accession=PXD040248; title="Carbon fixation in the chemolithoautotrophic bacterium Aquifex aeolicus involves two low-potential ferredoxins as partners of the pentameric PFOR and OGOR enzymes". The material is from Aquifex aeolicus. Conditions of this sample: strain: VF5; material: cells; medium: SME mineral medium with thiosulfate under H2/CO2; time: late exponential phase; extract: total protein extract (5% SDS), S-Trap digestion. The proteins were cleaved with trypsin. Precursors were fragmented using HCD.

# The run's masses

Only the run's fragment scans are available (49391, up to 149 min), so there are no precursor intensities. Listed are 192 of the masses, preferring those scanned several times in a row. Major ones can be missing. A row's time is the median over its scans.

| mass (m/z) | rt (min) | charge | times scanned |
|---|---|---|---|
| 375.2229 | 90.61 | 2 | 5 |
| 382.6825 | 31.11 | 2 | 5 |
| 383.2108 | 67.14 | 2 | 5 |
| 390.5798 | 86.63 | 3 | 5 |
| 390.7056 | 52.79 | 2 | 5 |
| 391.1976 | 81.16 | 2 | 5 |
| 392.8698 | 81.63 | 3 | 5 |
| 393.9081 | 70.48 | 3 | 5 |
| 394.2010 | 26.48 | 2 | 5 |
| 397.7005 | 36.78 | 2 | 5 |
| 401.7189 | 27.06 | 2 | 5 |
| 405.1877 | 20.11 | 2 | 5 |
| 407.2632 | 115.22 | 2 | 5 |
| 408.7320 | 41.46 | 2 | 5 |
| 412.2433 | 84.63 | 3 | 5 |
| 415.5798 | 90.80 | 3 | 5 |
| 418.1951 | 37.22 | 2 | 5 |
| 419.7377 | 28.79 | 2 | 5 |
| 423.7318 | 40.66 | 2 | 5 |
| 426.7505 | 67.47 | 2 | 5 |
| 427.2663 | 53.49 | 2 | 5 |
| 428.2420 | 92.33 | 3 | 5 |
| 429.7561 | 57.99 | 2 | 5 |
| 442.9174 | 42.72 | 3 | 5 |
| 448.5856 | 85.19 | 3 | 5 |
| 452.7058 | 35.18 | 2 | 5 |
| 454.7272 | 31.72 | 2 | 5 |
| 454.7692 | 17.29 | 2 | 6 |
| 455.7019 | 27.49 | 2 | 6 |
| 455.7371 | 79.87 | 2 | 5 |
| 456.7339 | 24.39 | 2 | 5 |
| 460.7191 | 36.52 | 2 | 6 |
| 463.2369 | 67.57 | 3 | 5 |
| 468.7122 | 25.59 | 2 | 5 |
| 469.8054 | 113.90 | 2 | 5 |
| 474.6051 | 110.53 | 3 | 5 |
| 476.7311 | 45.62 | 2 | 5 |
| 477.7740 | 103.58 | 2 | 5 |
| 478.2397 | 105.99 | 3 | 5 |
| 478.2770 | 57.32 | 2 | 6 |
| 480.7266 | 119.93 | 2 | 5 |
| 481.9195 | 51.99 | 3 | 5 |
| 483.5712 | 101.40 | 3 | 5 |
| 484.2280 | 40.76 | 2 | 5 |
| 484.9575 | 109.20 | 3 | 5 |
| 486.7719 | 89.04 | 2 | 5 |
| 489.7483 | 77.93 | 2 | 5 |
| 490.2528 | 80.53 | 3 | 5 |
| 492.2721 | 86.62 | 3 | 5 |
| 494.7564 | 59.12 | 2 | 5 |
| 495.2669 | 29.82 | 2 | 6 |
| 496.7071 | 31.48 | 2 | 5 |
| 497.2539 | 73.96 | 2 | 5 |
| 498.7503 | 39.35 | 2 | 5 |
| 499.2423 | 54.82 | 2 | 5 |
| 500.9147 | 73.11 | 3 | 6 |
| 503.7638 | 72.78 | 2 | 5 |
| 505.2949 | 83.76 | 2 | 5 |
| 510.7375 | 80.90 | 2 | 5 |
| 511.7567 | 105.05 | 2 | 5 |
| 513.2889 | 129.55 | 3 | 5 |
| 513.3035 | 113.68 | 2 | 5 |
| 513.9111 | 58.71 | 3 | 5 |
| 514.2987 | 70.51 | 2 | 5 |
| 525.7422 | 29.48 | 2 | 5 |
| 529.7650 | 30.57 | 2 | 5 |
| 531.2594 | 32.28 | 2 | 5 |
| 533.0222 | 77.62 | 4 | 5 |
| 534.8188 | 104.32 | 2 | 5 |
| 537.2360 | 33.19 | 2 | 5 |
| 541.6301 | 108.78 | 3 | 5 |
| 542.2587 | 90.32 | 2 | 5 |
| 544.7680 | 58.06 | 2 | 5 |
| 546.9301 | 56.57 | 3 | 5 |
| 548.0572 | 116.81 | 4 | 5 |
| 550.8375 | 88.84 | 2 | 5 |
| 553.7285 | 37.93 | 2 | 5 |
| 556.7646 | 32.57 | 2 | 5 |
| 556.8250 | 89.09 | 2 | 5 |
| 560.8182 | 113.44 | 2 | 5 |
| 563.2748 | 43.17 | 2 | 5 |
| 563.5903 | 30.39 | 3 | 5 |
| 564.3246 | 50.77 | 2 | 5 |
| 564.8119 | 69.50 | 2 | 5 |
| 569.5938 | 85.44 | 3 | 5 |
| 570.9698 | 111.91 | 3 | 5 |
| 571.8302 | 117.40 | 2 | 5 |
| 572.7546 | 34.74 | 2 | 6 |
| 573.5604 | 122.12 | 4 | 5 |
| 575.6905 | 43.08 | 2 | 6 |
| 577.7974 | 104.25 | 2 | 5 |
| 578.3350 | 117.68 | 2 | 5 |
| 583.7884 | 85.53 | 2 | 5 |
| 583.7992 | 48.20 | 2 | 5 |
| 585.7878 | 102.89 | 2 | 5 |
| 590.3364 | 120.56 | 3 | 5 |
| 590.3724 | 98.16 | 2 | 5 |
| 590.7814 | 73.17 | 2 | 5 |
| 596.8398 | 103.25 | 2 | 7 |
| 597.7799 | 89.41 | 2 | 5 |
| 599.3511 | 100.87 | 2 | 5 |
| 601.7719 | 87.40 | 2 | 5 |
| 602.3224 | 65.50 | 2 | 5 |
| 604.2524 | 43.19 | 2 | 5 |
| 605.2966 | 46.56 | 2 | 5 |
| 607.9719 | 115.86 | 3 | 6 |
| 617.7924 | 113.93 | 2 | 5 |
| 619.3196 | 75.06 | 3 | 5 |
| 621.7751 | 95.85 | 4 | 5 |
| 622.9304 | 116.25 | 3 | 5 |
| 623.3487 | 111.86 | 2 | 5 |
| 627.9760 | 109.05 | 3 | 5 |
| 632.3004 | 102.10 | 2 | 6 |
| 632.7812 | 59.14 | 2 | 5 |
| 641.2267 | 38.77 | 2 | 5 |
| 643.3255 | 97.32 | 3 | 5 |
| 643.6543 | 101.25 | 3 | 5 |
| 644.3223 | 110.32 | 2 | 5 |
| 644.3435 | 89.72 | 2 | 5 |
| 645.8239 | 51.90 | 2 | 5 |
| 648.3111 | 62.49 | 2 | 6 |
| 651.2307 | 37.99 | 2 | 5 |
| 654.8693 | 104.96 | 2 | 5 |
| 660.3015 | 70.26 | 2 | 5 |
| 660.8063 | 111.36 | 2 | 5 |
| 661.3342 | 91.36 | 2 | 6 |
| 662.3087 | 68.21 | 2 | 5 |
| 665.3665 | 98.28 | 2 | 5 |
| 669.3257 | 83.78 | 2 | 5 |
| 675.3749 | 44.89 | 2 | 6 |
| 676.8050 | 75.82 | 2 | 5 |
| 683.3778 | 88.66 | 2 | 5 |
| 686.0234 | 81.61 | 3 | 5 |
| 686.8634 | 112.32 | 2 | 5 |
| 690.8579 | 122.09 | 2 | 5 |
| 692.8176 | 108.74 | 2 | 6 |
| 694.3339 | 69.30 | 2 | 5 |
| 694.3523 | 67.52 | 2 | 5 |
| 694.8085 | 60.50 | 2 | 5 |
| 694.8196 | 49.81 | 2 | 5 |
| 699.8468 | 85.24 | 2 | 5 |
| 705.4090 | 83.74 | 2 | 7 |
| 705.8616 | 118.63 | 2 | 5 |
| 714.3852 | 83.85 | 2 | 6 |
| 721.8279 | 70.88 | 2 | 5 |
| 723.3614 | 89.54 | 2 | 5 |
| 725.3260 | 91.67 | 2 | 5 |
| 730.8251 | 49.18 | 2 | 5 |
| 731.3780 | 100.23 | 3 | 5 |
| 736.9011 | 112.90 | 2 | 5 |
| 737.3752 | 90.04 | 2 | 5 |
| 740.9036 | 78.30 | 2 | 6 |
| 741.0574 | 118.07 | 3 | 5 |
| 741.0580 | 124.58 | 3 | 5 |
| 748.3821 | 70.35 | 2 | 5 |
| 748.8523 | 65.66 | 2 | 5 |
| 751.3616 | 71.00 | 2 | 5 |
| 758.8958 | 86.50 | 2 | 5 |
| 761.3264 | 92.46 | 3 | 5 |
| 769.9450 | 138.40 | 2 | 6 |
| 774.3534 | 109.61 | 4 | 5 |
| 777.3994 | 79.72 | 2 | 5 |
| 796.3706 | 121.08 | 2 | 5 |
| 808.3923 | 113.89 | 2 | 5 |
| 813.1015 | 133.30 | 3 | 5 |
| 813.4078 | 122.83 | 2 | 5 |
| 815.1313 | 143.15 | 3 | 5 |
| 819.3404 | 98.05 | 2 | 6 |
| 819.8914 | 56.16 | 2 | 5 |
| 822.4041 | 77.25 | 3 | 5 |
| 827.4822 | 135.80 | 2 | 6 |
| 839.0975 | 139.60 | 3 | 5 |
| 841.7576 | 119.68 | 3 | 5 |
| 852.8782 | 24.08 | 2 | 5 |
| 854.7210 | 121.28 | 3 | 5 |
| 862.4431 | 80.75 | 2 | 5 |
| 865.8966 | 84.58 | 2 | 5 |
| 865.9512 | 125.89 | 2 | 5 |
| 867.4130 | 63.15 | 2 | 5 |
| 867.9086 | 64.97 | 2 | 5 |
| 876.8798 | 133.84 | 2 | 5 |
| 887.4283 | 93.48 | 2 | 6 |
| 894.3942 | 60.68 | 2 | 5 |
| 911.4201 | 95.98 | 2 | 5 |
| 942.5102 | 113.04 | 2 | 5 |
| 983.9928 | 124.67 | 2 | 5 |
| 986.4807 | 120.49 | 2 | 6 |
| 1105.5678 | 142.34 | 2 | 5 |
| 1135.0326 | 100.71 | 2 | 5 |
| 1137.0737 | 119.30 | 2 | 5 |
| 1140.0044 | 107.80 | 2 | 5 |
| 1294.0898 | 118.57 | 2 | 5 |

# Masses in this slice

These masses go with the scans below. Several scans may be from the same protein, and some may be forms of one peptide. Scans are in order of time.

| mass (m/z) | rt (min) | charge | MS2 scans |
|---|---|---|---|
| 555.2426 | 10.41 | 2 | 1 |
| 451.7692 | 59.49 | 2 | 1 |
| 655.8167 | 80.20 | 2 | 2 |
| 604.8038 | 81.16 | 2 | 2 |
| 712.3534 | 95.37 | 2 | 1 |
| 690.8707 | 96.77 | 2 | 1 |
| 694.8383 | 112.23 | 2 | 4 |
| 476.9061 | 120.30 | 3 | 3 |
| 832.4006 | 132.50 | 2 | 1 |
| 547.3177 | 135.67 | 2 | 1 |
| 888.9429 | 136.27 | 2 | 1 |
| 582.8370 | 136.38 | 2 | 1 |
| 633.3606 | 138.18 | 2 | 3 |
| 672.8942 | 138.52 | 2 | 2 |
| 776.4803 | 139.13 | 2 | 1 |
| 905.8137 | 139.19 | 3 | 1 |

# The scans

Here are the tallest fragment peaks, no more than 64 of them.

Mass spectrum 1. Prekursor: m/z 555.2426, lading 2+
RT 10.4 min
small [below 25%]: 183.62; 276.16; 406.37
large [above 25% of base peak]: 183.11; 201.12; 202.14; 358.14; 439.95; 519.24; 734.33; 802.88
Fragment annotation:
276.16,y2
519.24,y4
734.33,y6
358.14,b3-H2O
201.12,a2
Top hit: EVM(ox)SQNEEK (85%)
Source protein: Alcohol dehydrogenase (adh2, O67285)

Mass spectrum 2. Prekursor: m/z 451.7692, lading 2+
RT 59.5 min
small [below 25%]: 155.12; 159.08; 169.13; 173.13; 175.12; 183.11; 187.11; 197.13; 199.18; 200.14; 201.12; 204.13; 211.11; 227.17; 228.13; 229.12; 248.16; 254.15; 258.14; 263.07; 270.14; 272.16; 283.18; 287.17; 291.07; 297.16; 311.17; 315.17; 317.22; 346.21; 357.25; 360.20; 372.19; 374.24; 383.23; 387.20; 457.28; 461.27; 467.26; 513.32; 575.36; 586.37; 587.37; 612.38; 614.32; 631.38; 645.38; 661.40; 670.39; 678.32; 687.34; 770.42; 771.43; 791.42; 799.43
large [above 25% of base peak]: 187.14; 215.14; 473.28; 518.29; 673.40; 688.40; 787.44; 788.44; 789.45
Fragment annotation:
204.13,y2
317.22,y3
374.24,y4
461.27,y5
518.29,y6
688.40,y8
789.45,y9
215.14,b2
272.16,b3
187.11,y2-NH3
670.39,y8-H2O
197.13,b2-H2O
254.15,b3-H2O
187.14,a2
159.08,int(TG)
228.13,int(GIG)
258.14,int(IGS)
315.17,int(GIGS)
Top hit: ITGIGSGLGK (99%)
Source protein: Alcohol dehydrogenase (adh2, O67285)

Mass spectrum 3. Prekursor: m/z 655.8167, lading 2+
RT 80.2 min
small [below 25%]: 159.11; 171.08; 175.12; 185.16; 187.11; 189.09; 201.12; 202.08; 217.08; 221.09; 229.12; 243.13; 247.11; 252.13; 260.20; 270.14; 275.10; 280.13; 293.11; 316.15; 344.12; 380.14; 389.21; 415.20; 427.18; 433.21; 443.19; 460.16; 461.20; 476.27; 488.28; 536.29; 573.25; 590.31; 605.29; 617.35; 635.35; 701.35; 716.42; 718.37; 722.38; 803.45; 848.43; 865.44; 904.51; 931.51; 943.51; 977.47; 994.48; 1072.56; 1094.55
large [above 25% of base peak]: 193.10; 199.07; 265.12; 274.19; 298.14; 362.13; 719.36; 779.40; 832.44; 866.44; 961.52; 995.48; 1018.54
Fragment annotation:
175.12,y1
274.19,y2
389.21,y3
488.28,y4
635.35,y5
722.38,y6
779.40,y7
866.44,y8
995.48,y9
1094.55,y10
217.08,b2
316.15,b3
848.43,y8-H2O
977.47,y9-H2O
199.07,b2-H2O
298.14,b3-H2O
427.18,b4-H2O
189.09,a2
Top hit: ESVESGSFVDVR (99%)
Source protein: Alcohol dehydrogenase (adh2, O67285)

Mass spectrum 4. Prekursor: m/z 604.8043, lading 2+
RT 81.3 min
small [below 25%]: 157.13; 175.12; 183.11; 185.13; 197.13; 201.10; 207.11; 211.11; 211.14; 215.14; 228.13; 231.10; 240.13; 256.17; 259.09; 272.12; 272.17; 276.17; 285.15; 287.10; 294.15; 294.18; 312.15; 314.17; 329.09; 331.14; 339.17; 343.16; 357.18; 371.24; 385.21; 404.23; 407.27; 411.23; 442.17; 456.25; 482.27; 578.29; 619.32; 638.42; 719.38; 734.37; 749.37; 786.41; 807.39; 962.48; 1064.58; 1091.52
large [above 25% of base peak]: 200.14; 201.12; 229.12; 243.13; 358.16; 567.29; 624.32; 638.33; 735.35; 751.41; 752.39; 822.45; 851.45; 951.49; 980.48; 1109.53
Fragment annotation:
294.18,y2
407.27,y3
567.29,y4
624.32,y5
851.45,y7
980.48,y8
1109.53,y9
229.12,b2
358.16,b3
276.17,y2-H2O
735.35,y6-NH3
962.48,y8-H2O
1091.52,y9-H2O
211.11,b2-H2O
201.12,a2
200.14,int(VQ-CO)
228.13,int(VQ)
231.10,int(EE-CO)
259.09,int(EE)
285.15,int(VQG)
331.14,int(GC(cam)L)
339.17,int(EVQ-H2O)
357.18,int(EVQ)
Top hit: VEEVQGC(cam)LFK (99%)
Source protein: Alcohol dehydrogenase (adh2, O67285)
Probable co-eluting peptide: AALEAIAYQTR (2+, m/z 603.83): y1 175.12, b3 256.17, b4 385.21, y3 404.23, b5 456.25, y5 638.33, y6 751.41, y7 822.45, y8 951.49

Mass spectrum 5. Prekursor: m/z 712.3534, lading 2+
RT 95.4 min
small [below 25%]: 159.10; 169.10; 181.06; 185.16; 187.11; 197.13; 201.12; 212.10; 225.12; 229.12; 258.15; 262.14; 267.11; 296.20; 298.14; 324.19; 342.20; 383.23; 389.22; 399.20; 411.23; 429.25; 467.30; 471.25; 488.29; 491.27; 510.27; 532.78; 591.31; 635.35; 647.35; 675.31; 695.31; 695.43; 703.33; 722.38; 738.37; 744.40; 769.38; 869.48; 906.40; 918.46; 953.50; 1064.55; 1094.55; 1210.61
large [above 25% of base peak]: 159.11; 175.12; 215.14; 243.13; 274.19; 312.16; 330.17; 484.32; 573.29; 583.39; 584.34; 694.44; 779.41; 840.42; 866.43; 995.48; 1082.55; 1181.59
Against scan 3, the neutral mass is about 113.07 Da heavier. Shared peaks include scan 3's y3, y4, y5, y6, y7, y8, y9 and y10.
Fragment annotation:
175.12,y1
274.19,y2
389.22,y3
488.29,y4
635.35,y5
722.38,y6
779.41,y7
866.43,y8
995.48,y9
1094.55,y10
1181.59,y11
243.13,b2
330.17,b3
225.12,b2-H2O
312.16,b3-H2O
411.23,b4-H2O
215.14,a2
159.11,int(SV-CO)
169.10,int(SV-H2O)
187.11,int(SV)
201.12,int(VE-CO)
229.12,int(VE)
Top hit: LESVESGSFVDVR (99%)
Source protein: Alcohol dehydrogenase (adh2, O67285)
Probable co-eluting peptide: ELVELAQELHDK (2+, m/z 712.37): y2 262.14, b3 342.20, y3 399.20, b4 471.25, y6 769.38, y7 840.42, y8 953.50, y9 1082.55

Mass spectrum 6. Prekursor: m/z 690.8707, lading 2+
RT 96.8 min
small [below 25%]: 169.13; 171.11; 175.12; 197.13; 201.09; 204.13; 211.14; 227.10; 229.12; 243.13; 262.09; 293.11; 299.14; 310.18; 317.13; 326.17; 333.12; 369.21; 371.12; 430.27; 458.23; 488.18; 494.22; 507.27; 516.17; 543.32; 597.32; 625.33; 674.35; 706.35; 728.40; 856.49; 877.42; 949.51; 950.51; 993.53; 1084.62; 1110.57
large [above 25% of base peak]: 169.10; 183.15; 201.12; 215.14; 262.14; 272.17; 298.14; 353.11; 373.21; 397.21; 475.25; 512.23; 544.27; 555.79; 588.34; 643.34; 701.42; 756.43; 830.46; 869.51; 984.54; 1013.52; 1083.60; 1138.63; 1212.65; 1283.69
Fragment annotation:
373.21,y3
544.27,y5
643.34,y6
756.43,y7
869.51,y8
984.54,y9
1083.60,y10
1212.65,y11
1283.69,y12
169.10,b2
298.14,b3
397.21,b4
512.23,b5
625.33,b6
494.22,b5-H2O
369.21,a4
Top hit: PAEVDILVGNPEK (99%)
Source protein: GDP-mannose 4,6-dehydratase (rfbD, O67175)

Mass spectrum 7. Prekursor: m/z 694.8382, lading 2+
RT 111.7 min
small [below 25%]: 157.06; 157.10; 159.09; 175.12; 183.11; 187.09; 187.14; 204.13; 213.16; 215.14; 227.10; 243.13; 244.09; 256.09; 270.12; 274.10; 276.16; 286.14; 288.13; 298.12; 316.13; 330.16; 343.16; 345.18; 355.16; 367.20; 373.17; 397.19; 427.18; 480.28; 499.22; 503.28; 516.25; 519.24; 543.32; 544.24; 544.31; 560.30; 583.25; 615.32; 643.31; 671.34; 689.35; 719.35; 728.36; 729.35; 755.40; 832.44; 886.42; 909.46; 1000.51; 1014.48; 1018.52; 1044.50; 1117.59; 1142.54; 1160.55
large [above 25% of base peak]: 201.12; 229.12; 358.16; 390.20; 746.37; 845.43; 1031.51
Fragment annotation:
276.16,y2
390.20,y3
503.28,y4
560.30,y5
689.35,y6
345.18,y6 2+
746.37,y7
845.43,y8
1031.51,y9
1160.55,y10
229.12,b2
358.16,b3
544.24,b4
643.31,b5
373.17,y3-NH3
671.34,y6-H2O
728.36,y7-H2O
729.35,y7-NH3
1142.54,y10-H2O
201.12,a2
330.16,a3
516.25,a4
615.32,a5
157.10,int(VG)
215.14,int(IE-CO)
243.13,int(IE)
244.09,int(NE)
286.14,int(VGE)
288.13,int(EW-CO)
298.12,int(EW-H2O)
316.13,int(EW)
343.16,int(VGEG)
159.09,immonium W
Top hit: DIEWVGEGINEK (99%)
Source protein: GDP-mannose 4,6-dehydratase (rfbD, O67175)

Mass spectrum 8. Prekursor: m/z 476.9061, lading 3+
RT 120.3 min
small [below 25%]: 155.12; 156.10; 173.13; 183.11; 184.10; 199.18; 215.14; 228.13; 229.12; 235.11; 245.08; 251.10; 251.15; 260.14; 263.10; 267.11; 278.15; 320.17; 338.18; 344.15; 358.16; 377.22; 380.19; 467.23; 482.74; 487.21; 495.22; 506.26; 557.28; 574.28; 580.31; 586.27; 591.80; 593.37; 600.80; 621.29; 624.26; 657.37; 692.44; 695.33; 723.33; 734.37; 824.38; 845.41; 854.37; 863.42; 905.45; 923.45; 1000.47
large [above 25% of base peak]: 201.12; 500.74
Fragment annotation:
278.15,y2
377.22,y3
506.26,y4
621.29,y5
734.37,y6
863.42,y7
1000.47,y8
500.74,y8 2+
557.28,y9 2+
600.80,y10 2+
229.12,b2
695.33,b6
923.45,b8
260.14,y2-H2O
845.41,y7-H2O
201.12,a2
245.08,int(DE)
251.15,int(LH)
267.11,int(HE)
320.17,int(SLH-H2O)
338.18,int(SLH)
344.15,int(DEV)
358.16,int(EID)
380.19,int(LHE)
467.23,int(SLHE)
487.21,int(EIDE)
Top hit: DISLHEIDEVMK (99%)
Source protein: Alcohol dehydrogenase (adh2, O67285)

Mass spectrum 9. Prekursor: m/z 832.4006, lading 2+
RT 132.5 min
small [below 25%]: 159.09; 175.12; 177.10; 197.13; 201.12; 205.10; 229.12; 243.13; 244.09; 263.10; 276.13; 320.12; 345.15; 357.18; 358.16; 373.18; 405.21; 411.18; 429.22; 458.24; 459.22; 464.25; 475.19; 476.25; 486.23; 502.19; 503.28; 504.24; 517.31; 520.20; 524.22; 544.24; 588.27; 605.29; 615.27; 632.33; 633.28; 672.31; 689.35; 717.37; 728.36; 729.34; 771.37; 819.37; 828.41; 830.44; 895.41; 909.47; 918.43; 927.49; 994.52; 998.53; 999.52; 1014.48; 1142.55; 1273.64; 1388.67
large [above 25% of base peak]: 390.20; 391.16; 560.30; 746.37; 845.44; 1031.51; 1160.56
Relative to scan 7, the neutral mass is about 275.12 Da heavier. Shared peaks include scan 7's y3, y4, y5, y6, y7, y8, y9 and y10. Shifted by that mass: that scan's b2 to 504.24 (b5 here), b3 to 633.28 (b6 here), b4 to 819.37 (b7 here), b5 to 918.43 (b8 here).
Fragment annotation:
390.20,y3
503.28,y4
560.30,y5
689.35,y6
746.37,y7
845.44,y8
1031.51,y9
1160.56,y10
1273.64,y11
276.13,b3
391.16,b4
504.24,b5
633.28,b6
819.37,b7
918.43,b8
728.36,y7-H2O
729.34,y7-NH3
828.41,y8-NH3
1014.48,y9-NH3
1142.55,y10-H2O
615.27,b6-H2O
476.25,a5
605.29,a6
177.10,int(GF-CO)
201.12,int(DI-CO)
205.10,int(GF)
229.12,int(DI)
243.13,int(IE)
244.09,int(NE)
263.10,int(FD)
320.12,int(GFD)
357.18,int(INE)
358.16,int(DIE)
429.22,int(IEW)
544.24,int(DIEW)
159.09,immonium W
Top hit: AGFDIEWVGEGINEK (99%)
Source protein: GDP-mannose 4,6-dehydratase (rfbD, O67175)

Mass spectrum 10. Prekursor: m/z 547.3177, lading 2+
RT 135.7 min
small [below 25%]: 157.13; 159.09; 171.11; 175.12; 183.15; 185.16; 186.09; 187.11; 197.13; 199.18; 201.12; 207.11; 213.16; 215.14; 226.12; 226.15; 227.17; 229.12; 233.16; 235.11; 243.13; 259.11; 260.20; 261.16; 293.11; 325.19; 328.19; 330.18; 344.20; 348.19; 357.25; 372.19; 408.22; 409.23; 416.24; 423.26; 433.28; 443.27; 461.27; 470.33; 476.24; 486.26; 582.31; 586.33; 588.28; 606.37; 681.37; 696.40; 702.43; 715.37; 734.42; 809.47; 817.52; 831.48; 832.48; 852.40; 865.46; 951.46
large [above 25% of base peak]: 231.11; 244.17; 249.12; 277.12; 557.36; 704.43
Fragment annotation:
244.17,y2
357.25,y3
470.33,y4
557.36,y5
704.43,y6
817.52,y7
277.12,b2
226.15,y2-H2O
259.11,b2-H2O
372.19,b3-H2O
249.12,a2
199.18,int(IL-CO)
201.12,int(SI)
207.11,int(FS-CO)
227.17,int(IL)
233.16,int(FI-CO)
235.11,int(FS)
261.16,int(FI)
330.18,int(IFS-H2O)
348.19,int(IFS)
408.22,int(FIF)
461.27,int(IFSI)
Top hit: EFIFSILPK (99%)
Source protein: Alcohol dehydrogenase (adh2, O67285)

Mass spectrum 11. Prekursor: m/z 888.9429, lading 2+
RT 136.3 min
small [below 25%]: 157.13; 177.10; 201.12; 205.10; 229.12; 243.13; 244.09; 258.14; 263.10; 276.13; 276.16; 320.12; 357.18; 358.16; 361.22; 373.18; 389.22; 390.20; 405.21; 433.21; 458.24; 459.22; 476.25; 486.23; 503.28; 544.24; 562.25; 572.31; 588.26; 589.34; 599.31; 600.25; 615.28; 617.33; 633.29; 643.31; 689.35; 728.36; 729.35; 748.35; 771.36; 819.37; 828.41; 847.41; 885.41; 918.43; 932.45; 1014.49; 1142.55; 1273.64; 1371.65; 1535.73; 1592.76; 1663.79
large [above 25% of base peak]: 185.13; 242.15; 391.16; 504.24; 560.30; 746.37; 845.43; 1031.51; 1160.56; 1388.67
Compared with scan 9, this peptide measures about 113.08 Da heavier. Shared peaks include that scan's y3, y4, y5, y6, y8, y10 and y11. Moved by the same mass: that scan's b3 to 389.22 (b4 here), b4 to 504.24 (b5 here), b5 to 617.33 (b6 here), b6 to 746.37 (b7 here), b7 to 932.45 (b8 here).
Fragment annotation:
276.16,y2
390.20,y3
503.28,y4
560.30,y5
689.35,y6
845.43,y8
1160.56,y10
1273.64,y11
1388.67,y12
1535.73,y13
1592.76,y14
1663.79,y15
185.13,b2
242.15,b3
389.22,b4
504.24,b5
617.33,b6
746.37,b7
932.45,b8
1031.51,b9
258.14,y2-H2O
373.18,y3-NH3
729.35,y7-NH3
828.41,y8-NH3
1014.49,y9-NH3
1142.55,y10-H2O
1371.65,y12-NH3
486.23,b5-H2O
599.31,b6-H2O
728.36,b7-H2O
157.13,a2
361.22,a4
476.25,a5
589.34,a6
177.10,int(GF-CO)
201.12,int(DI-CO)
205.10,int(GF)
229.12,int(DI)
243.13,int(IE)
244.09,int(NE)
263.10,int(FD)
320.12,int(GFD)
357.18,int(INE)
358.16,int(DIE)
391.16,int(AGFD)
433.21,int(GFDI)
544.24,int(DIEW)
Top hit: IAGFDIEWVGEGINEK (99%)
Source protein: GDP-mannose 4,6-dehydratase (rfbD, O67175)

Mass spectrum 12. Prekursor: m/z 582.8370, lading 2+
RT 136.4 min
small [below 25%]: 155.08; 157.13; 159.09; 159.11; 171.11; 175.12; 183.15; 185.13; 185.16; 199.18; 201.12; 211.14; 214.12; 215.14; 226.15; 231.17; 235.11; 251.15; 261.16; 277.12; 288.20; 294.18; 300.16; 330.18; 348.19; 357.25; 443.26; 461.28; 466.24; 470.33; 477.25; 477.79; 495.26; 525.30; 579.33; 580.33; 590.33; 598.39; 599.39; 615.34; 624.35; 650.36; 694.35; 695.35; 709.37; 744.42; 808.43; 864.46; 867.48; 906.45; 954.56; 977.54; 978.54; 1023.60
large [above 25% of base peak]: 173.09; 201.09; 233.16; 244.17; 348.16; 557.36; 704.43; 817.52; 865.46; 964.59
Against scan 10, the neutral mass is about 71.04 Da heavier. Shared peaks include that scan's y2, y3, y4, y5, y6 and y7. Moved by the same mass: that scan's b2 to 348.16 (b3 here).
Fragment annotation:
244.17,y2
357.25,y3
470.33,y4
557.36,y5
704.43,y6
817.52,y7
964.59,y8
201.09,b2
348.16,b3
808.43,b7
226.15,y2-H2O
173.09,a2
183.15,int(LP-CO)
201.12,int(SI)
211.14,int(LP)
233.16,int(FI-CO)
235.11,int(FS)
261.16,int(FI)
277.12,int(EF)
330.18,int(IFS-H2O)
348.19,int(IFS)
495.26,int(FIFS)
Top hit: AEFIFSILPK (99%)
Source protein: Alcohol dehydrogenase (adh2, O67285)

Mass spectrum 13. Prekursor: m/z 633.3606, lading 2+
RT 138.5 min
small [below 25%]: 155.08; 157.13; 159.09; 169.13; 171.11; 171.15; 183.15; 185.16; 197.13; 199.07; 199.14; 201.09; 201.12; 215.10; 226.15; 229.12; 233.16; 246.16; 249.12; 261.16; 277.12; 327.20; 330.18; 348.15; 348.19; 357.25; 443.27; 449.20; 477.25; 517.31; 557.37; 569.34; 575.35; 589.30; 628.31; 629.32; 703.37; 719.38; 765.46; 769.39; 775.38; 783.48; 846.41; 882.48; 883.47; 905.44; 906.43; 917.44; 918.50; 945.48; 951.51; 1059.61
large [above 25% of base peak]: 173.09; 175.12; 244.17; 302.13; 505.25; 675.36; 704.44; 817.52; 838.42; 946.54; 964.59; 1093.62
Relative to scan 12, this peptide measures about 101.05 Da heavier. Shared peaks include that scan's y2, y3, y5, y6, y7 and y8. Shifted by that mass: scan 12's b2 to 302.13 (b3 here), b3 to 449.20 (b4 here).
Fragment annotation:
244.17,y2
357.25,y3
557.37,y5
704.44,y6
817.52,y7
964.59,y8
1093.62,y9
173.09,b2
302.13,b3
449.20,b4
226.15,y2-H2O
155.08,b2-H2O
330.18,int(IFS-H2O)
348.15,int(AEF)
348.19,int(IFS)
Top hit: TAEFIFSILPK (99%)
Source protein: Alcohol dehydrogenase (adh2, O67285)

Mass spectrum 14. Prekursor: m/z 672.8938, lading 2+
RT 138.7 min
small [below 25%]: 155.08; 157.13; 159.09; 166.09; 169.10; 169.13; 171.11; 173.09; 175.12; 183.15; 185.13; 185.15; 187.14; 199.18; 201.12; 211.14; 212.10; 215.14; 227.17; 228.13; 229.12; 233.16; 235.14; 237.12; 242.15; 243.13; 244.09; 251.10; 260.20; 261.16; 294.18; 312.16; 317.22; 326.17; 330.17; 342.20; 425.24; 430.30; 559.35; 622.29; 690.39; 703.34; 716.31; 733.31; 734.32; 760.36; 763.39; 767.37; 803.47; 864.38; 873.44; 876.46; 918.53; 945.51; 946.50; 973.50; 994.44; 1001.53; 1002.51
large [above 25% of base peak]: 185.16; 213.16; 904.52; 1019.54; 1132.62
Fragment annotation:
260.20,y2
317.22,y3
430.30,y4
559.35,y5
690.39,y6
803.47,y7
904.52,y8
1019.54,y9
1132.62,y10
213.16,b2
1001.53,y9-H2O
1002.51,y9-NH3
185.16,a2
171.11,int(LG)
187.14,int(TL-CO)
199.18,int(II-CO)
201.12,int(ID-CO)
215.14,int(TL)
227.17,int(II)
229.12,int(ID)
243.13,int(EL)
312.16,int(IDT-H2O)
330.17,int(IDT)
342.20,int(IID)
Top hit: VIIDTLMELGIK (99%)
Source protein: Alcohol dehydrogenase (adh2, O67285)

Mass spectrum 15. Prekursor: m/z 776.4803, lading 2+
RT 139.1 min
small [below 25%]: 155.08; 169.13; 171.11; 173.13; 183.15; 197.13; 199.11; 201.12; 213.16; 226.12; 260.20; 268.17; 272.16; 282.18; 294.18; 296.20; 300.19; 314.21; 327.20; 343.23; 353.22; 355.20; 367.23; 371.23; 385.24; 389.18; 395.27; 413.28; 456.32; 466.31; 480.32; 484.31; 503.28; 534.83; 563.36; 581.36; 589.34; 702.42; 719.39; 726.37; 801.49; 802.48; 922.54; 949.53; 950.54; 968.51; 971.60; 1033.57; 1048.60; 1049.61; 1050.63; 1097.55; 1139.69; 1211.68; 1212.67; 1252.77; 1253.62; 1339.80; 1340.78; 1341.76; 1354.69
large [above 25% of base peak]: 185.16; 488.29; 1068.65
Fragment annotation:
260.20,y2
488.29,y4
589.34,y5
702.42,y6
801.49,y7
971.60,y9
1068.65,y10
534.83,y10 2+
1139.69,y11
1252.77,y12
1339.80,y13
213.16,b2
300.19,b3
484.31,b5
581.36,b6
282.18,b3-H2O
395.27,b4-H2O
466.31,b5-H2O
563.36,b6-H2O
185.16,a2
456.32,a5
155.08,int(PG)
171.11,int(GL)
173.13,int(IS-CO)
199.11,int(TP)
201.12,int(IS)
226.12,int(APG)
268.17,int(PGL)
272.16,int(SLA)
296.20,int(ISL-H2O)
314.21,int(ISL)
367.23,int(PGLV)
480.32,int(PGLVL)
Top hit: VISLAPGLVLTPMLK (99%)
Source protein: Alcohol dehydrogenase (adh2, O67285)

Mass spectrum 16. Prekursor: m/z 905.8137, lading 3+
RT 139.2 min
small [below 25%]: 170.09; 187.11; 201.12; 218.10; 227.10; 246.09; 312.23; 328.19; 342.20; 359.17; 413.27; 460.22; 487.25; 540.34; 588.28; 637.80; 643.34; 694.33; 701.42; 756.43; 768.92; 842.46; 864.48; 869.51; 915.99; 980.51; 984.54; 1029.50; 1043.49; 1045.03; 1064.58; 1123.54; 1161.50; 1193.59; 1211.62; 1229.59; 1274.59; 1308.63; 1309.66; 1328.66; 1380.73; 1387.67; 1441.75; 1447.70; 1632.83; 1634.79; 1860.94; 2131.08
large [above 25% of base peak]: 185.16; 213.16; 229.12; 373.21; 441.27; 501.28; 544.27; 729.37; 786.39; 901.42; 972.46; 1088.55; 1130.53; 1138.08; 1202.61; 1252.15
Compared with scan 6, the neutral mass is about 1334.69 Da heavier. The peaks in common include scan 6's y3, y5, y6, y8 and y9. Shifted by that mass: scan 6's b3 to 1632.83 (b14 here).
Fragment annotation:
373.21,y3
187.11,y3 2+
487.25,y4
544.27,y5
643.34,y6
869.51,y8
984.54,y9
1380.73,y13
768.92,y14 2+
842.46,y15 2+
915.99,y16 2+
1045.03,y18 2+
1088.55,y19 2+
1138.08,y20 2+
1202.61,y21 2+
1252.15,y22 2+
213.16,b2
312.23,b3
441.27,b4
540.34,b5
1632.83,b14
980.51,b17 2+
1193.59,y21-H2O 2+
185.16,a2
413.27,a4
201.12,int(VE-CO)
227.10,int(PE)
229.12,int(VE)
328.19,int(VEV)
342.20,int(IVE)
Top hit: VIVEVSEEFFRPAEVDILVGNPEK (99%)
Source protein: GDP-mannose 4,6-dehydratase (rfbD, O67175)

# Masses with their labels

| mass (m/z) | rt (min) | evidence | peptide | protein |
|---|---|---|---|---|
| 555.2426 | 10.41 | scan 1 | EVM(ox)SQNEEK | adh2 |
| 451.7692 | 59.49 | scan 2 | ITGIGSGLGK | adh2 |
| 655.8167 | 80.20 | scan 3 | ESVESGSFVDVR | adh2 |
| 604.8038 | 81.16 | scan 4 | VEEVQGC(cam)LFK | adh2 |
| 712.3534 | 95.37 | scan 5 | LESVESGSFVDVR | adh2 |
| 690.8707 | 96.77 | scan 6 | PAEVDILVGNPEK | rfbD |
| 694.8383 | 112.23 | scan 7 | DIEWVGEGINEK | rfbD |
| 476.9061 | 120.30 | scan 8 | DISLHEIDEVMK | adh2 |
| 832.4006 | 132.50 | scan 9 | AGFDIEWVGEGINEK | rfbD |
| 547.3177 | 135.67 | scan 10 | EFIFSILPK | adh2 |
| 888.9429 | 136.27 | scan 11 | IAGFDIEWVGEGINEK | rfbD |
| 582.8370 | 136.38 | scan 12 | AEFIFSILPK | adh2 |
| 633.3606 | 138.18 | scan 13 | TAEFIFSILPK | adh2 |
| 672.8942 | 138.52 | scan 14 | VIIDTLMELGIK | adh2 |
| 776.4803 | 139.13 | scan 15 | VISLAPGLVLTPMLK | adh2 |
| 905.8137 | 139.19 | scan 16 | VIVEVSEEFFRPAEVDILVGNPEK | rfbD |

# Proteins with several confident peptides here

- Scans 1, 2, 3, 4, 5, 8, 10, 12, 13, 14 and 15: 11 peptides of Alcohol dehydrogenase (adh2, O67285). These scans cover residues 5-14, 52-61, 87-98, 106-117, 162-185 and 203-226 of its 241 residues.
- Scans 6, 7, 9, 11 and 16: 5 peptides of GDP-mannose 4,6-dehydratase (rfbD, O67175). These scans cover residues 263-278 and 287-310 of its 345 residues.